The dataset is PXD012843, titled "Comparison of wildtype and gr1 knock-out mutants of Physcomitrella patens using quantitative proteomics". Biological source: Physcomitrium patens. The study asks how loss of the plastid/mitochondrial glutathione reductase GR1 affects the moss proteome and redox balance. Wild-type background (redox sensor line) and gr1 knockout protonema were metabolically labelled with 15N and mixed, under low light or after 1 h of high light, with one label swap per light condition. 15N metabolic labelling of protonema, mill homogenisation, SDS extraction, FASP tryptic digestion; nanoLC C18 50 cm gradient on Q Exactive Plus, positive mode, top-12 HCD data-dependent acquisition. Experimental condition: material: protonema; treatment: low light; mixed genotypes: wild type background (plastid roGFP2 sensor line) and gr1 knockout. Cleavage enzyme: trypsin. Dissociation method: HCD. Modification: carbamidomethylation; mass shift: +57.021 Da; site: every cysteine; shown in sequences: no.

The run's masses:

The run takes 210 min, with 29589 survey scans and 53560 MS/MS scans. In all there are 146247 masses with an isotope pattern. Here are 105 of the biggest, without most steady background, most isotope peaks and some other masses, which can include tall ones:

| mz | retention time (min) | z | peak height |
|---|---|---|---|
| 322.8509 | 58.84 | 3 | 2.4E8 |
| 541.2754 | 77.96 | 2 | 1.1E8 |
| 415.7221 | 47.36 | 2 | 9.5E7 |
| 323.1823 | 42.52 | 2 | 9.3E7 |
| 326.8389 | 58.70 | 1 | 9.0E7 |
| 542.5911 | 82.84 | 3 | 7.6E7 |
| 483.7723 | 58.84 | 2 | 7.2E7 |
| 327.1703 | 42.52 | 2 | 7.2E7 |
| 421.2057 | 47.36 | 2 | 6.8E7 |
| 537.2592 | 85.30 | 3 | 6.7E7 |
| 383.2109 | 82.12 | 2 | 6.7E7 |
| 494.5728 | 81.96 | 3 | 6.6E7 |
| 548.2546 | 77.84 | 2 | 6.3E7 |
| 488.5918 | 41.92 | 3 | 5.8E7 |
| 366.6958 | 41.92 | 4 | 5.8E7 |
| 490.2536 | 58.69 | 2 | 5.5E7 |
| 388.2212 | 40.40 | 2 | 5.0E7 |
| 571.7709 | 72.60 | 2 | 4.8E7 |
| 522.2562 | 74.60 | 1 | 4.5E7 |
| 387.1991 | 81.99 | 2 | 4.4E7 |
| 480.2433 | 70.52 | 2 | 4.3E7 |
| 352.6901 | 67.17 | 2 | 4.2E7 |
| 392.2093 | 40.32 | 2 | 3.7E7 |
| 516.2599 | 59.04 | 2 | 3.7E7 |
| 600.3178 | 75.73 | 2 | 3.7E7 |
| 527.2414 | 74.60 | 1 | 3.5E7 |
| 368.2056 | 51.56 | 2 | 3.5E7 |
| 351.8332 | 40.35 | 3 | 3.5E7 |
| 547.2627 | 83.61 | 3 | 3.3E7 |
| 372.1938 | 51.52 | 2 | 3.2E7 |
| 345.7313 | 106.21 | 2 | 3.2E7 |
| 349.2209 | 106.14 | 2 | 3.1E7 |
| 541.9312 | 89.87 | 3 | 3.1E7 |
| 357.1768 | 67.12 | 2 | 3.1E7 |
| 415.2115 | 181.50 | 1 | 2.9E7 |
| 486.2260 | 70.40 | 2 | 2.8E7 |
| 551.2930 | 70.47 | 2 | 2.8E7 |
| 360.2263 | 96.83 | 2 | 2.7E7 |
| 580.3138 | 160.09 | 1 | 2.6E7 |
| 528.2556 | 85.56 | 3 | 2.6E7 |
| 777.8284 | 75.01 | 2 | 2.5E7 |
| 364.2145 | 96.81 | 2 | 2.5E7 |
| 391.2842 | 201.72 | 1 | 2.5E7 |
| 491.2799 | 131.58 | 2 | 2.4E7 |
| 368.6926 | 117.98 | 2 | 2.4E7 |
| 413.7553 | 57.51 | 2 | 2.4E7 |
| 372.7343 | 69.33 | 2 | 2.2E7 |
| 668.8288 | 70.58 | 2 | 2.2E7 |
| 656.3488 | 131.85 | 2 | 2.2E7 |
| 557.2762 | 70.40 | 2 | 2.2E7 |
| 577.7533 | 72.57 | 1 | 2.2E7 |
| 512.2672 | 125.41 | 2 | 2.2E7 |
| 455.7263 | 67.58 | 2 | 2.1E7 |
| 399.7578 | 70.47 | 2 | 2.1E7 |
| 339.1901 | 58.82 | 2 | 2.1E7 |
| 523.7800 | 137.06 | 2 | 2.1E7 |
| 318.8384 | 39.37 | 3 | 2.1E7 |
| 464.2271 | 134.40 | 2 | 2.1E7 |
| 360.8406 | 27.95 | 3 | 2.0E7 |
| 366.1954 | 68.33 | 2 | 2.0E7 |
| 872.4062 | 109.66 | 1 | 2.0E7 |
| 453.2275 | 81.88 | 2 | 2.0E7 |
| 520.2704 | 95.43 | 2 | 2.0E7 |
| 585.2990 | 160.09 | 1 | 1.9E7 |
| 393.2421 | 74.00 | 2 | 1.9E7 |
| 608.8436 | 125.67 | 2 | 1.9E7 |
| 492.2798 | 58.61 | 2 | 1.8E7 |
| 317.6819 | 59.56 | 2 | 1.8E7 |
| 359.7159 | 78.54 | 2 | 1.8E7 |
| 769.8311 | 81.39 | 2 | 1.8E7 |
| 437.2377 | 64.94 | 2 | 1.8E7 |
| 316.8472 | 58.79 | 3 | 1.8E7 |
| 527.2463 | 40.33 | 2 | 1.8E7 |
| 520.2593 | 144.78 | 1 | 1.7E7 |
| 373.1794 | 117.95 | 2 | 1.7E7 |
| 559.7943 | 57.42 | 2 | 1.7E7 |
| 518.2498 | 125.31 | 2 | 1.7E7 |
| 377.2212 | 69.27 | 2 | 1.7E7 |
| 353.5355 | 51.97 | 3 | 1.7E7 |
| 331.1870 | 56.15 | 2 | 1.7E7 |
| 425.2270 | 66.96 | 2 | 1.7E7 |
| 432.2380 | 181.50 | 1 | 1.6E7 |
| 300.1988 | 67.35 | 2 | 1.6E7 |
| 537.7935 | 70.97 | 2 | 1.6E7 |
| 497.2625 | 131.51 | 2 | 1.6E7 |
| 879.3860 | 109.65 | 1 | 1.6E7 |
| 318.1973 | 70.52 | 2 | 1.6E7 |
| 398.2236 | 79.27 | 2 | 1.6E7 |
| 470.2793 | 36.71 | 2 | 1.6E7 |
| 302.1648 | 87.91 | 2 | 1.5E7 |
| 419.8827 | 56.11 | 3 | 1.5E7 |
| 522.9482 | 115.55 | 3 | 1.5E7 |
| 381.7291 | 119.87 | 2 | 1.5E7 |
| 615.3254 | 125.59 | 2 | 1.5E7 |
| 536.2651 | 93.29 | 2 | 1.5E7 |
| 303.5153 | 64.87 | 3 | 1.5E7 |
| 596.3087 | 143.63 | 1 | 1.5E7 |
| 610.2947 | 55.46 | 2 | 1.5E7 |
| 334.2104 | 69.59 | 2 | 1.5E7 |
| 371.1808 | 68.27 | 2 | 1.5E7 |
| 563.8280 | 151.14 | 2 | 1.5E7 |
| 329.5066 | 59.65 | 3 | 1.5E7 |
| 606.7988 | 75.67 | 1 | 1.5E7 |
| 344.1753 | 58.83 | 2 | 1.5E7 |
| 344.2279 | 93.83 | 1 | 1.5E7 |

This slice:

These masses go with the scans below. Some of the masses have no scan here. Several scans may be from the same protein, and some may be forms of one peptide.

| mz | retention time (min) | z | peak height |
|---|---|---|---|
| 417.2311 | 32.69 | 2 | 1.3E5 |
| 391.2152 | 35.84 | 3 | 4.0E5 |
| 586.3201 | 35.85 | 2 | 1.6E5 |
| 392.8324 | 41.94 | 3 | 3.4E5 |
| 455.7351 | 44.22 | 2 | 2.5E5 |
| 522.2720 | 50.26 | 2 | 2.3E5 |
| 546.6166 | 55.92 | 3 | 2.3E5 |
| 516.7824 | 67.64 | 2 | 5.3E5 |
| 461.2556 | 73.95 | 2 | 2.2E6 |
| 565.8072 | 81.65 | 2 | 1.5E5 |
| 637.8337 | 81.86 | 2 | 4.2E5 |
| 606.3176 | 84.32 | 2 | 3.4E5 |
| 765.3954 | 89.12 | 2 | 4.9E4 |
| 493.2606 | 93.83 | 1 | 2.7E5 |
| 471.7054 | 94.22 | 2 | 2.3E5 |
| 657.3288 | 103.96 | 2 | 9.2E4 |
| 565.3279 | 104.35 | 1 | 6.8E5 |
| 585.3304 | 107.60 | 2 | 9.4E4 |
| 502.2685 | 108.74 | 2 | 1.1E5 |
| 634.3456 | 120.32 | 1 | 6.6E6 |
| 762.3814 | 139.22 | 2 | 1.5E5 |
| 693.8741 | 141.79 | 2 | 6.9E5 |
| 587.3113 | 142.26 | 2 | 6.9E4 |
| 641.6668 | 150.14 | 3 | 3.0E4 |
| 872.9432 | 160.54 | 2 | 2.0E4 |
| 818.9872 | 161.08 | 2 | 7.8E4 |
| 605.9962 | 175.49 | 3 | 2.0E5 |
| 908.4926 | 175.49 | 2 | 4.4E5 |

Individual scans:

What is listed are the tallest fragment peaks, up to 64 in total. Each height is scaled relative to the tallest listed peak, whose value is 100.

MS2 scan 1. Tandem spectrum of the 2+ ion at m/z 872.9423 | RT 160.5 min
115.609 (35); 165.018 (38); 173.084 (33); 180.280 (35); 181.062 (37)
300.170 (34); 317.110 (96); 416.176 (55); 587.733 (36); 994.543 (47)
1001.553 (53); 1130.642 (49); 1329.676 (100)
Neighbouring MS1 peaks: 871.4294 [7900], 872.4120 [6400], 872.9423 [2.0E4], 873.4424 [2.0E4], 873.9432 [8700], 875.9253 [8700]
Marked peaks: y10 at 1001.553 | y13 +AQE at 1329.676 | b3 +DSN at 317.110 | b4 +V at 416.176
Sequence: DSNVAQEAAALEASLQK
Probability correct: 60%
From: SOUL heme-binding protein (PHYPA_006728, A0A2K1KQ03), if the peptide is right

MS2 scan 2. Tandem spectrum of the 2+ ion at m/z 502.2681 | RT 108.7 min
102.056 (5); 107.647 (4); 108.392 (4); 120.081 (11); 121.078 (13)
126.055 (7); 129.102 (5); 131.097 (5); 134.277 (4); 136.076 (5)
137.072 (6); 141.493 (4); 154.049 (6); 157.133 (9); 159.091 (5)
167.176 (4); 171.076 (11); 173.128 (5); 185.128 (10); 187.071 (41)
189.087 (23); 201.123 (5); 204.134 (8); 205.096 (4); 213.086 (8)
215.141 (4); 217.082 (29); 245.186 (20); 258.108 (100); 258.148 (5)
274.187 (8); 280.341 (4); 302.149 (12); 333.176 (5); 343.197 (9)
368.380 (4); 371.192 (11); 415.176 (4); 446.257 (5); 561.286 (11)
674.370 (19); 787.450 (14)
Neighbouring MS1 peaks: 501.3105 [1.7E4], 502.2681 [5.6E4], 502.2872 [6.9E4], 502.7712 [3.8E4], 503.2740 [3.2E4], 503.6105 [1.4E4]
Marked peaks: y2 +GK at 204.134 | y3 +E at 333.176 | y4 +L at 446.257 | y5 +D at 561.286 | y6 +L at 674.370 | y7 +I at 787.450 | b2 +SE at 217.082 | y1-H2O at 129.102 | a2 at 189.087 | imm(E) at 102.056
Sequence: SEILDLEGK
Probability correct: 99%
From: Aminomethyltransferase (LOC112289169, A0A2K1JQF2)

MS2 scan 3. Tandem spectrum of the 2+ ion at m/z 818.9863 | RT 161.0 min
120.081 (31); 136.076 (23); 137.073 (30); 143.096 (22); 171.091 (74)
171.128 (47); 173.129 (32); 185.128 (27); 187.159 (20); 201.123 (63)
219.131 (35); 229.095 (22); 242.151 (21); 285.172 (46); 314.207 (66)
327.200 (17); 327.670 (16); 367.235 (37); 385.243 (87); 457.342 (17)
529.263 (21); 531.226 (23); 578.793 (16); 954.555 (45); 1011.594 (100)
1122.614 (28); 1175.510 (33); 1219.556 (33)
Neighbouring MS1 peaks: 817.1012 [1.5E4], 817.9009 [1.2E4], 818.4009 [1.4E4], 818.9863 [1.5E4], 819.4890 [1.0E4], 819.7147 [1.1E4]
Marked peaks: y9 at 954.555 | b2 +SL at 201.123 | b3 +L at 314.207 | b4 +A at 385.243 | y11-NH3 at 1122.614 | b4-H2O at 367.235 | a2 at 173.129 | int(LA) at 185.128 | int(LQ) at 242.151
Sequence: SLLALQGPLAGEVLQK
Probability correct: 90%
From: Aminomethyltransferase (LOC112289169, A0A2K1JQF2)

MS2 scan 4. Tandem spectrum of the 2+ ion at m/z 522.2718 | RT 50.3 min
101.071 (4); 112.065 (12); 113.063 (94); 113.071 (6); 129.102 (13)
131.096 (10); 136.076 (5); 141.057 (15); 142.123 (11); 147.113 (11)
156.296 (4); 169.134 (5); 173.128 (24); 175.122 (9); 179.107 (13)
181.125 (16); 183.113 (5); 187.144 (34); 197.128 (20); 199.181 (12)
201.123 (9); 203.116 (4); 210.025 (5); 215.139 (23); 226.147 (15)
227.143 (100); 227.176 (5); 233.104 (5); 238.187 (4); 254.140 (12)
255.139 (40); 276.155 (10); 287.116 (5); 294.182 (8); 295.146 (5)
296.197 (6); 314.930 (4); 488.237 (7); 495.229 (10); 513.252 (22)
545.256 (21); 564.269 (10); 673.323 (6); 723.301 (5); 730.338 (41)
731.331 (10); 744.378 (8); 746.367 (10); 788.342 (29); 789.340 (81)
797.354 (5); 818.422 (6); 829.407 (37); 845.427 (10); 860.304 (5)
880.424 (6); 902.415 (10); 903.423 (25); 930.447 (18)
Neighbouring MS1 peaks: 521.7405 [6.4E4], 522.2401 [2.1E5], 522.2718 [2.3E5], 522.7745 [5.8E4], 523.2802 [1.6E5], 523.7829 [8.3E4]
Marked peaks: y1 +K at 147.113 | y2 +E at 276.155 | y4 +PD at 488.237 | y5 +G at 545.256 | y6 +Q at 673.323 | y7 +G at 730.338 | y8 +V at 829.407 | y9 +T at 930.447 | b2 +IT at 215.139 | y1-H2O at 129.102 | b2-H2O at 197.128 | b3-H2O at 296.197 | a2 at 187.144 | imm(Q) at 101.071
Sequence: ITVGQGPDEK
Probability correct: 99%
From: Formate--tetrahydrofolate ligase (LOC112292359, A9TG75)

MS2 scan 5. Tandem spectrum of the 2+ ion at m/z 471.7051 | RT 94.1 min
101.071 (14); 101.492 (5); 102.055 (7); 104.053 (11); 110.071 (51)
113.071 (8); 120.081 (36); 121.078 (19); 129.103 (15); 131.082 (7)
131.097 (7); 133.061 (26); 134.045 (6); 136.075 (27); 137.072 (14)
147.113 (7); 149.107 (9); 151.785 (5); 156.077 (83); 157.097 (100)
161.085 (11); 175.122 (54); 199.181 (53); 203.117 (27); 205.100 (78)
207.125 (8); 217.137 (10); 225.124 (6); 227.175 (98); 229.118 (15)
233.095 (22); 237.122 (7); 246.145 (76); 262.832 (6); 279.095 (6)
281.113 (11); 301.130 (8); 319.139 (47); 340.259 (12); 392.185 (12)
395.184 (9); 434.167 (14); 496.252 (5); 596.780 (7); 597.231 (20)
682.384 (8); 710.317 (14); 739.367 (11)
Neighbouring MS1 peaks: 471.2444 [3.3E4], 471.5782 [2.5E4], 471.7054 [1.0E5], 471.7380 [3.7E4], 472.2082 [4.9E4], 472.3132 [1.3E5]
Marked peaks: y1 +H at 156.077 | y2 +Y at 319.139 | y3 +D at 434.167 | y4 +Y at 597.231 | y5 +L at 710.317 | b2 +TM at 233.095 | y2-H2O at 301.130 | a2 at 205.100 | imm(M) at 104.053 | imm(H) at 110.071 | imm(Y) at 136.075
Sequence: TMLYDYH
Probability correct: 99%
From: Aminomethyltransferase (LOC112289169, A0A2K1JQF2)

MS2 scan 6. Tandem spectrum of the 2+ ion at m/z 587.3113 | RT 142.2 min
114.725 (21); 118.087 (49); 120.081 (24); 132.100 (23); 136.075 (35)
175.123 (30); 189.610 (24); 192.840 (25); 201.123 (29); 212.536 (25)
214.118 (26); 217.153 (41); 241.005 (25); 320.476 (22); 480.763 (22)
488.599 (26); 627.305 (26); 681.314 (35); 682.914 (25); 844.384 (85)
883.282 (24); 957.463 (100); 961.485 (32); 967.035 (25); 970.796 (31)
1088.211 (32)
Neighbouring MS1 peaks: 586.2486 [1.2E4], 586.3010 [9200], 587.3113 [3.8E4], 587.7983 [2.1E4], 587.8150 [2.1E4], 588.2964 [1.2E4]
Marked peaks: y1 +V at 118.087 | y2 +V at 217.153 | b2 +VT at 201.123 | b6 at 681.314 | b7 +Y at 844.384 | b8 +L at 957.463 | imm(Y) at 136.075
Sequence: VTDDHIYLVV
Probability correct: 99%
From: Aminomethyltransferase (LOC112289169, A0A2K1JQF2)

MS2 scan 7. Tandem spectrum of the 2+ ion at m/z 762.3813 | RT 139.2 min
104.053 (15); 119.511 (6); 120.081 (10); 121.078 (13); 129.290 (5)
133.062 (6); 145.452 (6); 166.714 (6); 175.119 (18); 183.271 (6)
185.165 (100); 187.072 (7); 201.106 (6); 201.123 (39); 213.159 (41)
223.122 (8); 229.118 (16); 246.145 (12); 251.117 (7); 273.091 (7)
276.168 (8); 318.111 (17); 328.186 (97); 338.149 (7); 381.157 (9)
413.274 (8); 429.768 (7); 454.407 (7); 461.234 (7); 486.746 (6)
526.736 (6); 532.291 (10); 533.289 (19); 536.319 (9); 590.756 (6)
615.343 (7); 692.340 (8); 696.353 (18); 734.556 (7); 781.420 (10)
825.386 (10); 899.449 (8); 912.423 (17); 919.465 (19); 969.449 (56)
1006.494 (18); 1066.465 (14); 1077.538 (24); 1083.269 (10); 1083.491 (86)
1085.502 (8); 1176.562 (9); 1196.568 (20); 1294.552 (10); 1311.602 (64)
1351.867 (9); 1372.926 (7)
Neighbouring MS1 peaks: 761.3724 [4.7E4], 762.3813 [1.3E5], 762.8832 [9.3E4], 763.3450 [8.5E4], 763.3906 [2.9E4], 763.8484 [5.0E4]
Marked peaks: y1 +R at 175.119 | y2 +T at 276.168 | y4 +FL at 536.319 | y5 +C at 696.353 | y6 +E at 825.386 | y7 +S at 912.423 | y8 +G at 969.449 | y9 +N at 1083.491 | y10 +I at 1196.568 | y11 +D at 1311.602 | b2 +VI at 213.159 | b3 +D at 328.186 | y9-NH3 at 1066.465 | y11-NH3 at 1294.552 | a2 at 185.165 | int(ID-CO) at 201.123 | int(ID) at 229.118 | imm(F) at 120.081
Sequence: VIDINGSECFLTR
Probability correct: 99%
From: a variant or close relative of Aminomethyltransferase (LOC112289169, A0A2K1JQF2)
Likely interfering peptide: DAMMASGVASEVMAR, charge 2, m/z 763.34; its peaks: b2 at 187.072 | b3 at 318.111 | y6 at 692.340 | y9 at 919.465 | y10 at 1006.494 | y11 at 1077.538

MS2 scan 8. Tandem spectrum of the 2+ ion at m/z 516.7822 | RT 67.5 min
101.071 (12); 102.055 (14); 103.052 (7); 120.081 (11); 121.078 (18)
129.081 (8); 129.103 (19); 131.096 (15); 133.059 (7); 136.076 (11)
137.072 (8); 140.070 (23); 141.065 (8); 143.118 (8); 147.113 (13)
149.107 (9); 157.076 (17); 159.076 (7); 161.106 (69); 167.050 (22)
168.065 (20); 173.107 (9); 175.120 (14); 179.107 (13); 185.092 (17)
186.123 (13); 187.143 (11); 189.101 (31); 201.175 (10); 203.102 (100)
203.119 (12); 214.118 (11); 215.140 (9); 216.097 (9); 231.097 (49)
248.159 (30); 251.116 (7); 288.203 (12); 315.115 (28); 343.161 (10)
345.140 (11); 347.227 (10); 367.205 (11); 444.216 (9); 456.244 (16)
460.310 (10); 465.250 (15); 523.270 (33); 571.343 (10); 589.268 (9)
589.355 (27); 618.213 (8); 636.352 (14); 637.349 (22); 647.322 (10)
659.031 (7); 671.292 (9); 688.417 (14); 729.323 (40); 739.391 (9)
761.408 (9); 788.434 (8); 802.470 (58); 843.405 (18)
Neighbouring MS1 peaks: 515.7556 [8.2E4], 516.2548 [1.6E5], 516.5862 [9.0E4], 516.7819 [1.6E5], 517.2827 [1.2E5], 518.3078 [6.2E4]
Marked peaks: y1 +K at 147.113 | y2 +T at 248.159 | y3 +V at 347.227 | y4 +L at 460.310 | y5 +E at 589.355 | y6 +V at 688.417 | y7 +N at 802.470 | b2 +TE at 231.097 | b3 +N at 345.140 | b4 +V at 444.216 | y1-H2O at 129.103 | y5-H2O at 571.343 | a2 at 203.102 | int(ENV) at 343.161 | int(NVEL) at 456.244 | imm(E) at 102.055
Sequence: TENVELVTK
Probability correct: 99%
From: Formate--tetrahydrofolate ligase (LOC112292359, A9TG75)

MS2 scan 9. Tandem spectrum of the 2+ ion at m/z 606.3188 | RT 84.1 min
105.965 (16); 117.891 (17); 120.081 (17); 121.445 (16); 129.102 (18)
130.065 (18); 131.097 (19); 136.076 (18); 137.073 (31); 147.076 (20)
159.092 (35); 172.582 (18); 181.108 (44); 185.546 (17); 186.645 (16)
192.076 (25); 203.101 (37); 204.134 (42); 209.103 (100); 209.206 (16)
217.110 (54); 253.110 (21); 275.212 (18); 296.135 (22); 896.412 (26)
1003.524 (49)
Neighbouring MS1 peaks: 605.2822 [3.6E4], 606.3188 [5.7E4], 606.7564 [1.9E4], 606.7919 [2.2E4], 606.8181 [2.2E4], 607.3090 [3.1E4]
Marked peaks: y2 +GK at 204.134 | y9 at 1003.524 | b2 +AH at 209.103 | b3 +S at 296.135 | y1-H2O at 129.102 | a2 at 181.108
Sequence: AHSEILDLEGK
Probability correct: 90%
From: Aminomethyltransferase (LOC112289169, A0A2K1JQF2)

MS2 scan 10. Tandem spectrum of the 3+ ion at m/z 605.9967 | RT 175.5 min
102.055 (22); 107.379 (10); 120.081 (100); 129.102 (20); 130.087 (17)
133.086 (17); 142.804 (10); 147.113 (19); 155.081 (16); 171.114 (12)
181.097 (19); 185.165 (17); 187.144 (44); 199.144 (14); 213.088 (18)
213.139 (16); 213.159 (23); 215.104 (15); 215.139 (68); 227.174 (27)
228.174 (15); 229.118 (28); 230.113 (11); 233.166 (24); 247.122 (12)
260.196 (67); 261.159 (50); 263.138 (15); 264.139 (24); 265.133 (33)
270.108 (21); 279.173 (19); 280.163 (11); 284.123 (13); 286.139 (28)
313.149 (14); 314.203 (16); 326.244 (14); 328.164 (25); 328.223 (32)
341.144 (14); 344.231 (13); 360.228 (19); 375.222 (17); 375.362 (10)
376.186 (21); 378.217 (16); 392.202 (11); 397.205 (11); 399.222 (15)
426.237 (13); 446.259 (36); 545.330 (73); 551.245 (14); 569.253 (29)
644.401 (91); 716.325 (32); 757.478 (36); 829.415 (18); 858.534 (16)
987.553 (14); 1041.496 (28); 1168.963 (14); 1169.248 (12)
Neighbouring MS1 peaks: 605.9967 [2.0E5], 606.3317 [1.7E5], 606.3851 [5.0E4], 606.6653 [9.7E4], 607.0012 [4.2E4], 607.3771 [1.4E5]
Marked peaks: y1 +K at 147.113 | y2 +I at 260.196 | y3 +D at 375.222 | y4 +A at 446.259 | y5 +V at 545.330 | y6 +V at 644.401 | y7 +L at 757.478 | y8 +T at 858.534 | b2 +GP at 155.081 | b3 +D at 270.108 | b4 +A at 341.144 | b6 +ID at 569.253 | b7 +F at 716.325 | b8 +L at 829.415 | y1-H2O at 129.102 | y1-NH3 at 130.087 | b6-H2O at 551.245 | b10-H2O at 1041.496 | a4 at 313.149 | int(VA) at 171.114 | int(LV-CO) at 185.165 | int(TL-CO) at 187.144 | int(VV) at 199.144 | int(PD) at 213.088 | int(LV) at 213.159 | int(TL) at 215.139 | int(ID) at 229.118 | int(FL-CO) at 233.166 | int(FL) at 261.159 | int(PDA) at 284.123 | int(VAD) at 286.139 | int(IDF) at 376.186 | int(PDAI) at 397.205 | int(VADI) at 399.222 | imm(E) at 102.055 | imm(F) at 120.081
Sequence: GPDAIDFLETLVVADIK
Probability correct: 99%
From: Aminomethyltransferase (LOC112289169, A0A2K1JQF2)

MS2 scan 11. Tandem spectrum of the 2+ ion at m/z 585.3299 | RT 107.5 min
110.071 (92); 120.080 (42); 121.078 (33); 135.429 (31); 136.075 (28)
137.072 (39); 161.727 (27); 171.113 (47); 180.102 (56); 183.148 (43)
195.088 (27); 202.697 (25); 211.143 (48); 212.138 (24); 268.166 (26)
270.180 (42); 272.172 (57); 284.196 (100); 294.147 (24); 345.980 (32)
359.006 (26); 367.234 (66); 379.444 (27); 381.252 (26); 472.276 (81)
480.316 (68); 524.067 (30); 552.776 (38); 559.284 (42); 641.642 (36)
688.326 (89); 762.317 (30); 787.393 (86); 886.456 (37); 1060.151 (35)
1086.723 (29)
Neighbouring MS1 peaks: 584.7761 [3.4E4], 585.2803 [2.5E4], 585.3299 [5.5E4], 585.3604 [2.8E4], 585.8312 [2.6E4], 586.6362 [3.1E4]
Marked peaks: y2 +PR at 272.172 | y5 +SAE at 559.284 | y6 +E at 688.326 | y7 +V at 787.393 | y8 +V at 886.456 | b2 +IG at 171.113 | b3 +L at 284.196 | int(GLV) at 270.180
Sequence: IGLVVESAEPR
Probability correct: 99%
From: glutamate synthase (NADH) (LOC112291706, A0A2K1JGX6)

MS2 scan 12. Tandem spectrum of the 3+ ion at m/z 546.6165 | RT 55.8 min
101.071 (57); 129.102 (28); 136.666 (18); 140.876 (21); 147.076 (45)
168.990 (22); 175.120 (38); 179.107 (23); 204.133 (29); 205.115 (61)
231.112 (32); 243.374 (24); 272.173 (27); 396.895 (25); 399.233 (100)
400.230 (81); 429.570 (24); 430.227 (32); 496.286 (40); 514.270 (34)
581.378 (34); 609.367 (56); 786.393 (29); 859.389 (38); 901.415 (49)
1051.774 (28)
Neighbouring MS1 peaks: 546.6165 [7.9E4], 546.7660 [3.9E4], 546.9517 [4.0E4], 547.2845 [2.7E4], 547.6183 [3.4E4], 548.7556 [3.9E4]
Marked peaks: y1 +R at 175.120 | y3 +PQ at 400.230 | y4 +N at 514.270 | y7 +GSQ at 786.393 | y8 +D at 901.415 | b3 +RLE at 399.233 | b4 +P at 496.286 | b5 +L at 609.367 | a5 at 581.378 | imm(Q) at 101.071
Sequence: RLEPLQDGSQNPQR
Probability correct: 99%
From: glutamate synthase (NADH) (LOC112291706, A0A2K1JGX6)

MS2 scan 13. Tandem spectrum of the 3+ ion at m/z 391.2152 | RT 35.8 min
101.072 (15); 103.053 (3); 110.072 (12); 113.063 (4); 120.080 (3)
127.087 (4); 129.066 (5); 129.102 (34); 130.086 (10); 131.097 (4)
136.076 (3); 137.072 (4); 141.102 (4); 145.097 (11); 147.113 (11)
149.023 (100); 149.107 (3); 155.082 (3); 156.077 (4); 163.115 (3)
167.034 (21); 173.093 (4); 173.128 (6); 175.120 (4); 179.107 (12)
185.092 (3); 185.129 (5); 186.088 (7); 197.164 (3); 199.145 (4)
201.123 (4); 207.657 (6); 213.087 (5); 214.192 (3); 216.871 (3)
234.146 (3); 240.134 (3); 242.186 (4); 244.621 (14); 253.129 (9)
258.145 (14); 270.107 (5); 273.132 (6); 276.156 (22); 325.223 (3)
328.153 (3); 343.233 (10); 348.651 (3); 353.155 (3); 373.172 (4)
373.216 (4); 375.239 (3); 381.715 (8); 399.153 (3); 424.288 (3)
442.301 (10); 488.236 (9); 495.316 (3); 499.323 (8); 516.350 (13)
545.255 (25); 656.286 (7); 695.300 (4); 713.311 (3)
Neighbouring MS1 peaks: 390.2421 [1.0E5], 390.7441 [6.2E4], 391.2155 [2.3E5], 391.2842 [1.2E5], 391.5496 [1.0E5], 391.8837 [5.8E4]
Compared with scan 4, the neutral mass is about 128.09 Da heavier. Recurring here: that scan's y1, y2, y4 and y5. Moved by the same mass: scan 4's b2 to 343.233 (b3 here).
Marked peaks: y1 +K at 147.113 | y2 +E at 276.156 | y4 +PD at 488.236 | y4^2 at 244.621 | y5 +G at 545.255 | y5^2 at 273.132 | b2 +KI at 242.186 | b3 +T at 343.233 | b4 +V at 442.301 | b5 +G at 499.323 | y1-H2O at 129.102 | y1-NH3 at 130.086 | y2-H2O at 258.145 | y3-H2O at 373.172 | y6-NH3 at 656.286 | y6-H2O^2 at 328.153 | y7-NH3 at 713.311 | b3-H2O at 325.223 | b3-H2O^2 at 163.115 | b4-H2O at 424.288 | a2 at 214.192 | int(GPD) at 270.107 | int(GPDE) at 399.153 | imm(Q) at 101.072
Sequence: KITVGQGPDEK
Probability correct: 99%
From: Formate--tetrahydrofolate ligase (LOC112292359, A9TG75)

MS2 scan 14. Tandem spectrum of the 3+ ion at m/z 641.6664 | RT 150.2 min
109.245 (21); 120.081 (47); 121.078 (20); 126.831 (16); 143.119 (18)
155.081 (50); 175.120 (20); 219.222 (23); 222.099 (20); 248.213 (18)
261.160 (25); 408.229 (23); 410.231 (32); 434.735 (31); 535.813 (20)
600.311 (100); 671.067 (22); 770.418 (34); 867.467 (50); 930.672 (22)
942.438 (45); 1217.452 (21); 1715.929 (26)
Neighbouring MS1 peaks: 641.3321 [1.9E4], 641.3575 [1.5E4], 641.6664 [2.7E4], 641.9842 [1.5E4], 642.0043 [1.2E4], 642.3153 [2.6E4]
Marked peaks: y1 +R at 175.120 | y5 at 600.311 | y7 +GL at 770.418 | y8 +P at 867.467 | b9 at 942.438 | int(PG) at 155.081 | int(LF) at 261.160 | imm(F) at 120.081
Sequence: AGTHELFADLPGLPDNVR with an M+1 precursor
Probability correct: 90%
From: Strictosidine synthase conserved region domain-containing protein (LOC112280467, A9S814)

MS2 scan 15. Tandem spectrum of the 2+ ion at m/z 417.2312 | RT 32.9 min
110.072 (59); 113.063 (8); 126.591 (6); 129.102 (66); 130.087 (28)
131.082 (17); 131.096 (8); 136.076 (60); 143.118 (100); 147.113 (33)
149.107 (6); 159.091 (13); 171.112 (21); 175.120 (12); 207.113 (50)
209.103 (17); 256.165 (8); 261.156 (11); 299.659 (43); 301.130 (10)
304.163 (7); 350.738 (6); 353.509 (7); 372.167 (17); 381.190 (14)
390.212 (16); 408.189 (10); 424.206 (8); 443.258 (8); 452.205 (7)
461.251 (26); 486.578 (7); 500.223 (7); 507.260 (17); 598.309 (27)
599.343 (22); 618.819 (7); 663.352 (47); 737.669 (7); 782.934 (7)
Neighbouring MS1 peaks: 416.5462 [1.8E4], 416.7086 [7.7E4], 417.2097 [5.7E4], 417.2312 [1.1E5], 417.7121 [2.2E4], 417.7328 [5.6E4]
Marked peaks: y1 +K at 147.113 | y2 +N at 261.156 | y3 +M(+15.99) at 408.189 | y4 +V at 507.260 | y6 +GV at 663.352 | b2 +AV at 171.112 | y1-H2O at 129.102 | y1-NH3 at 130.087 | y4-CH4SO at 443.258 | a2 at 143.118 | int(VGV) at 256.165
Sequence: AVGVVM(+15.99)NK
Probability correct: 99%
From: 60S ribosomal protein L21 (LOC112290858, A9SRC4)
Likely interfering peptide: AYHAGWK, charge 2, m/z 416.71; its peaks: b3 at 372.167 | y3 at 390.212 | y4 at 461.251 | b5 at 500.223 | y5 at 598.309

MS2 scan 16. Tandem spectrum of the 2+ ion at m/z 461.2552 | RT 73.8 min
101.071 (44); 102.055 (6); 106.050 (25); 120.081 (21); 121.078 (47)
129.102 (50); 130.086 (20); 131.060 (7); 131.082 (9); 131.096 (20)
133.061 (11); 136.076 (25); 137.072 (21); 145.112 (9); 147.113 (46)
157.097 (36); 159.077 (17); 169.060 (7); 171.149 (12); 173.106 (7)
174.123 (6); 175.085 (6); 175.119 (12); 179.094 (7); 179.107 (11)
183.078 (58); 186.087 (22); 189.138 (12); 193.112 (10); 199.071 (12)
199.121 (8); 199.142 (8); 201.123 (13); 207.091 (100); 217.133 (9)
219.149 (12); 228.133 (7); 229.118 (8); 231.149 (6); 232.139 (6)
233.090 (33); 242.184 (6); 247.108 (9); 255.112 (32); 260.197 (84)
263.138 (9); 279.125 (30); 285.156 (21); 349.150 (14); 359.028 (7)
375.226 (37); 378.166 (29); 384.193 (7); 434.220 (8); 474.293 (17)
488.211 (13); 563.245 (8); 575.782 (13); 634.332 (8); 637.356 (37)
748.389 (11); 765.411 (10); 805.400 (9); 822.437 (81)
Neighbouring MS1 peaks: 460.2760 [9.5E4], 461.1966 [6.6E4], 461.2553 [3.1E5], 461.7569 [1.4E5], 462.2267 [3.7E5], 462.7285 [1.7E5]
Marked peaks: y1 +K at 147.113 | y2 +I at 260.197 | y3 +D at 375.226 | y4 +V at 474.293 | y5 +Y at 637.356 | y6 +Q at 765.411 | y7 +G at 822.437 | b2 +VG at 157.097 | b3 +Q at 285.156 | y1-NH3 at 130.086 | y6-NH3 at 748.389 | a2 at 129.102 | int(GQY) at 349.150 | int(YVD) at 378.166 | imm(Q) at 101.071 | imm(Y) at 136.076
Sequence: VGQYVDIK
Probability correct: 99%
From: 60S ribosomal protein L21 (LOC112290858, A9SRC4)

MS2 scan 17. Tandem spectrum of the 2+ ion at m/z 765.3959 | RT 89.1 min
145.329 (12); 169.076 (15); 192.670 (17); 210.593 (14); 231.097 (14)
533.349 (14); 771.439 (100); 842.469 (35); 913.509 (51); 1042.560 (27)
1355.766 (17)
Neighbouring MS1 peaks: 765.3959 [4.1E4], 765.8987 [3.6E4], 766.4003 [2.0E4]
Marked peaks: y7 at 771.439 | y8 +A at 842.469 | y9 +A at 913.509 | y10 +E at 1042.560 | int(TE) at 231.097
Sequence: ASVTEEAAPSTIRPT
Probability correct: 90%
From: glutamate synthase (NADH) (LOC112291706, A0A2K1JGX6)

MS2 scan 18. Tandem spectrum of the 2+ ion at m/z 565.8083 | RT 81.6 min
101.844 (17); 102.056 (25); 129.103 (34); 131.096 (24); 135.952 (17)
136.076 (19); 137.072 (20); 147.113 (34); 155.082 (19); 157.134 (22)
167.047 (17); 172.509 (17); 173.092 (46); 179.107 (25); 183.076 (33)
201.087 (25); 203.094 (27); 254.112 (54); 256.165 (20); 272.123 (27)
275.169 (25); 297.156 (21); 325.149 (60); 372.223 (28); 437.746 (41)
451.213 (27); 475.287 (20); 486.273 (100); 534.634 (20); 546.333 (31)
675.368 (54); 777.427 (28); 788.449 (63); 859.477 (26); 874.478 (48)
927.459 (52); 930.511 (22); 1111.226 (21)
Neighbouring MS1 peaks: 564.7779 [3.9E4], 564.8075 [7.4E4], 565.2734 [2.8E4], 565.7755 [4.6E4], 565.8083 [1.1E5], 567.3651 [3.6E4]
Marked peaks: y1 +K at 147.113 | y2 +Q at 275.169 | y4 +SL at 475.287 | y6 +EA at 675.368 | y7 +L at 788.449 | y8 +A at 859.477 | y9 +A at 930.511 | b2 +EA at 201.087 | b3 +A at 272.123 | y1-H2O at 129.103 | b2-H2O at 183.076 | b3-H2O at 254.112 | b4-H2O at 325.149 | a1 at 102.056 | a2 at 173.092 | int(AAL) at 256.165
Sequence: EAAALEASLQK
Probability correct: 99%
From: SOUL heme-binding protein (PHYPA_006728, A0A2K1KQ03)

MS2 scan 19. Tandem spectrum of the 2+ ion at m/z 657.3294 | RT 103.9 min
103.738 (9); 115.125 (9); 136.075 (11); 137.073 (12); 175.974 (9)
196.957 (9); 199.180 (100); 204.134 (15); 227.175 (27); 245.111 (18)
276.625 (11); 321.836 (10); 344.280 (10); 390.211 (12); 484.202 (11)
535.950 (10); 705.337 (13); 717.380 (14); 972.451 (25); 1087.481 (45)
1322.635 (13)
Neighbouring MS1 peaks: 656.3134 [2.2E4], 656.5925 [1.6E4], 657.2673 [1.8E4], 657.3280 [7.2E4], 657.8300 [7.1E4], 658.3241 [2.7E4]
Marked peaks: y2 +GK at 204.134 | y3 +W at 390.211 | y9 at 972.451 | y10 +D at 1087.481 | b2 +LI at 227.175 | a2 at 199.180
Sequence: LIDGPNANEWGK
Probability correct: 90%
From: Translocase of chloroplast (LOC112282996, A9SF57)

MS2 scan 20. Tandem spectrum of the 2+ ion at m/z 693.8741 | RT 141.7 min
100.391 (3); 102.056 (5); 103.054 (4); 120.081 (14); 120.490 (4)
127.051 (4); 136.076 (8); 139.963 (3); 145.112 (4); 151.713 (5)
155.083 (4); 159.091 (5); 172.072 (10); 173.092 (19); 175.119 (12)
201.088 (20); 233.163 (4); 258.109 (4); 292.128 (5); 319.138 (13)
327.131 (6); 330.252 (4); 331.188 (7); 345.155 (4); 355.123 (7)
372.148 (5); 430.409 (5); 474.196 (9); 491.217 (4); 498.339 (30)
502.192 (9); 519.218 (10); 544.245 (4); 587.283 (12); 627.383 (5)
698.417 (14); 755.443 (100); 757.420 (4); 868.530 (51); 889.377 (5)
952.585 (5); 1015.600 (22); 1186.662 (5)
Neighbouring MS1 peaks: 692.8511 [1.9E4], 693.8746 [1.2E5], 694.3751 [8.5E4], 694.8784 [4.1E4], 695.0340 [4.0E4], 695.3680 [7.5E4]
Marked peaks: y1 +R at 175.119 | y4 +PIL at 498.339 | y5 +E at 627.383 | y6 +A at 698.417 | y7 +G at 755.443 | y8 +L at 868.530 | y9 +F at 1015.600 | y11 +GN at 1186.662 | b2 +AE at 201.088 | b3 +G at 258.109 | b4 +N at 372.148 | b5 +F at 519.218 | b4-NH3 at 355.123 | b5-NH3 at 502.192 | a2 at 173.092 | int(GN) at 172.072 | int(GNF) at 319.138 | imm(E) at 102.056 | imm(F) at 120.081
Sequence: AEGNFLGAEPILR
Probability correct: 99%
From: Aminomethyltransferase (LOC112289169, A0A2K1JQF2)

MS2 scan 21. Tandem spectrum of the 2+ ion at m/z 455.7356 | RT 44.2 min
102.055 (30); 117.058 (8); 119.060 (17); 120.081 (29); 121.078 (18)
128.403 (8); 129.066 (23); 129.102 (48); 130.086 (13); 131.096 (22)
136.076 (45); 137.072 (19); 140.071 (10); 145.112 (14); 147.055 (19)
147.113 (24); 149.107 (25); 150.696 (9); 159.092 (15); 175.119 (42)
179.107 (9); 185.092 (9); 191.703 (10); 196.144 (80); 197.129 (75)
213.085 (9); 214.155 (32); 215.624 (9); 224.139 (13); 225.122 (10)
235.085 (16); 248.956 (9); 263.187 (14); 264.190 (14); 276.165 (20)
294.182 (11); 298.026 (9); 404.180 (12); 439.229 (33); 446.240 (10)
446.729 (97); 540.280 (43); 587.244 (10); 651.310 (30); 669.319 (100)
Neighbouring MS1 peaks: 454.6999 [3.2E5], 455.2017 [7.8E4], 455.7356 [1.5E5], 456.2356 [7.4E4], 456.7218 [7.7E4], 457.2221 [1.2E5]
Marked peaks: y1 +R at 175.119 | y2 +T at 276.165 | y3 +Y at 439.229 | y4 +T at 540.280 | y5 +E at 669.319 | y5-H2O at 651.310 | b2-H2O at 224.139 | b2-NH3 at 225.122 | a2 at 214.155 | precursor-H2O^2 at 446.729 | imm(E) at 102.055 | imm(Y) at 136.076
Sequence: QIETYTR
Probability correct: 99%
From: Formate--tetrahydrofolate ligase (LOC112292359, A9TG75)

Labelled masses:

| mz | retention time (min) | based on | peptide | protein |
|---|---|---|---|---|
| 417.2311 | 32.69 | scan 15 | AVGVVM(+15.99)NK | 60S ribosomal protein L21 (A9SRC4) |
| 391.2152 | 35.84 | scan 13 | KITVGQGPDEK | Formate--tetrahydrofolate ligase (A9TG75) |
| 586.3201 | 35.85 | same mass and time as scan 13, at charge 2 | KITVGQGPDEK | Formate--tetrahydrofolate ligase (A9TG75) |
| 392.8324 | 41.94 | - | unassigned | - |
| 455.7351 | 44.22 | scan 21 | QIETYTR | Formate--tetrahydrofolate ligase (A9TG75) |
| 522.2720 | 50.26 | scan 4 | ITVGQGPDEK | Formate--tetrahydrofolate ligase (A9TG75) |
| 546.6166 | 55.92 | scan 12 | RLEPLQDGSQNPQR | glutamate synthase (NADH) (A0A2K1JGX6) |
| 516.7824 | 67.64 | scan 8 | TENVELVTK | Formate--tetrahydrofolate ligase (A9TG75) |
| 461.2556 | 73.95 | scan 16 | VGQYVDIK | 60S ribosomal protein L21 (A9SRC4) |
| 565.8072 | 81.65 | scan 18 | EAAALEASLQK | SOUL heme-binding protein (A0A2K1KQ03) |
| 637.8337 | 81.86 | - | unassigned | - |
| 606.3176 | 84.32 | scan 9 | AHSEILDLEGK | Aminomethyltransferase (A0A2K1JQF2) |
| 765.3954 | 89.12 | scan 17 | ASVTEEAAPSTIRPT | glutamate synthase (NADH) (A0A2K1JGX6) |
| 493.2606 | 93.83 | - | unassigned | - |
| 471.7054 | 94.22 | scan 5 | TMLYDYH | Aminomethyltransferase (A0A2K1JQF2) |
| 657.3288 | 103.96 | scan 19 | LIDGPNANEWGK | Translocase of chloroplast (A9SF57) |
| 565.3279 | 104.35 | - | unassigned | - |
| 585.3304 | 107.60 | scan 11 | IGLVVESAEPR | glutamate synthase (NADH) (A0A2K1JGX6) |
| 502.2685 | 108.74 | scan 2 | SEILDLEGK | Aminomethyltransferase (A0A2K1JQF2) |
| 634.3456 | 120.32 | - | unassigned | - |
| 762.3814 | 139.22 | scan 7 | VIDINGSECFLTR | a variant or close relative of Aminomethyltransferase (A0A2K1JQF2) |
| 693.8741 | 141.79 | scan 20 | AEGNFLGAEPILR | Aminomethyltransferase (A0A2K1JQF2) |
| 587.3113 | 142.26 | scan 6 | VTDDHIYLVV | Aminomethyltransferase (A0A2K1JQF2) |
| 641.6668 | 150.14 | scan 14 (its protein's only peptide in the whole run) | AGTHELFADLPGLPDNVR with an M+1 precursor | Strictosidine synthase conserved region domain-containing protein (A9S814) (rests on one peptide) |
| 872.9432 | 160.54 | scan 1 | DSNVAQEAAALEASLQK (uncertain) | SOUL heme-binding protein (A0A2K1KQ03), if the peptide is right |
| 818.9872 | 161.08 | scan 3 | SLLALQGPLAGEVLQK | Aminomethyltransferase (A0A2K1JQF2) |
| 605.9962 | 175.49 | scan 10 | GPDAIDFLETLVVADIK | Aminomethyltransferase (A0A2K1JQF2) |
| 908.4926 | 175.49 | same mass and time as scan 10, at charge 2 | GPDAIDFLETLVVADIK | Aminomethyltransferase (A0A2K1JQF2) |

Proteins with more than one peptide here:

- Scans 2, 3, 5, 6, 7, 9, 10 and 20: 8 peptides of Aminomethyltransferase (LOC112289169, A0A2K1JQF2) or of its close relatives.
- Scans 4, 8, 13 and 21: 4 peptides of Formate--tetrahydrofolate ligase (LOC112292359, A9TG75). These scans cover residues 241-251, 423-431 and 546-552 of its 633 residues.
- Scans 11, 12 and 17: 3 peptides of glutamate synthase (NADH) (LOC112291706, A0A2K1JGX6). These scans cover residues 804-814, 1069-1082 and 1684-1698 of its 2213 residues.
- Scans 15 and 16: 2 peptides of 60S ribosomal protein L21 (LOC112290858, A9SRC4). These scans cover residues 36-43 and 71-78 of its 164 residues.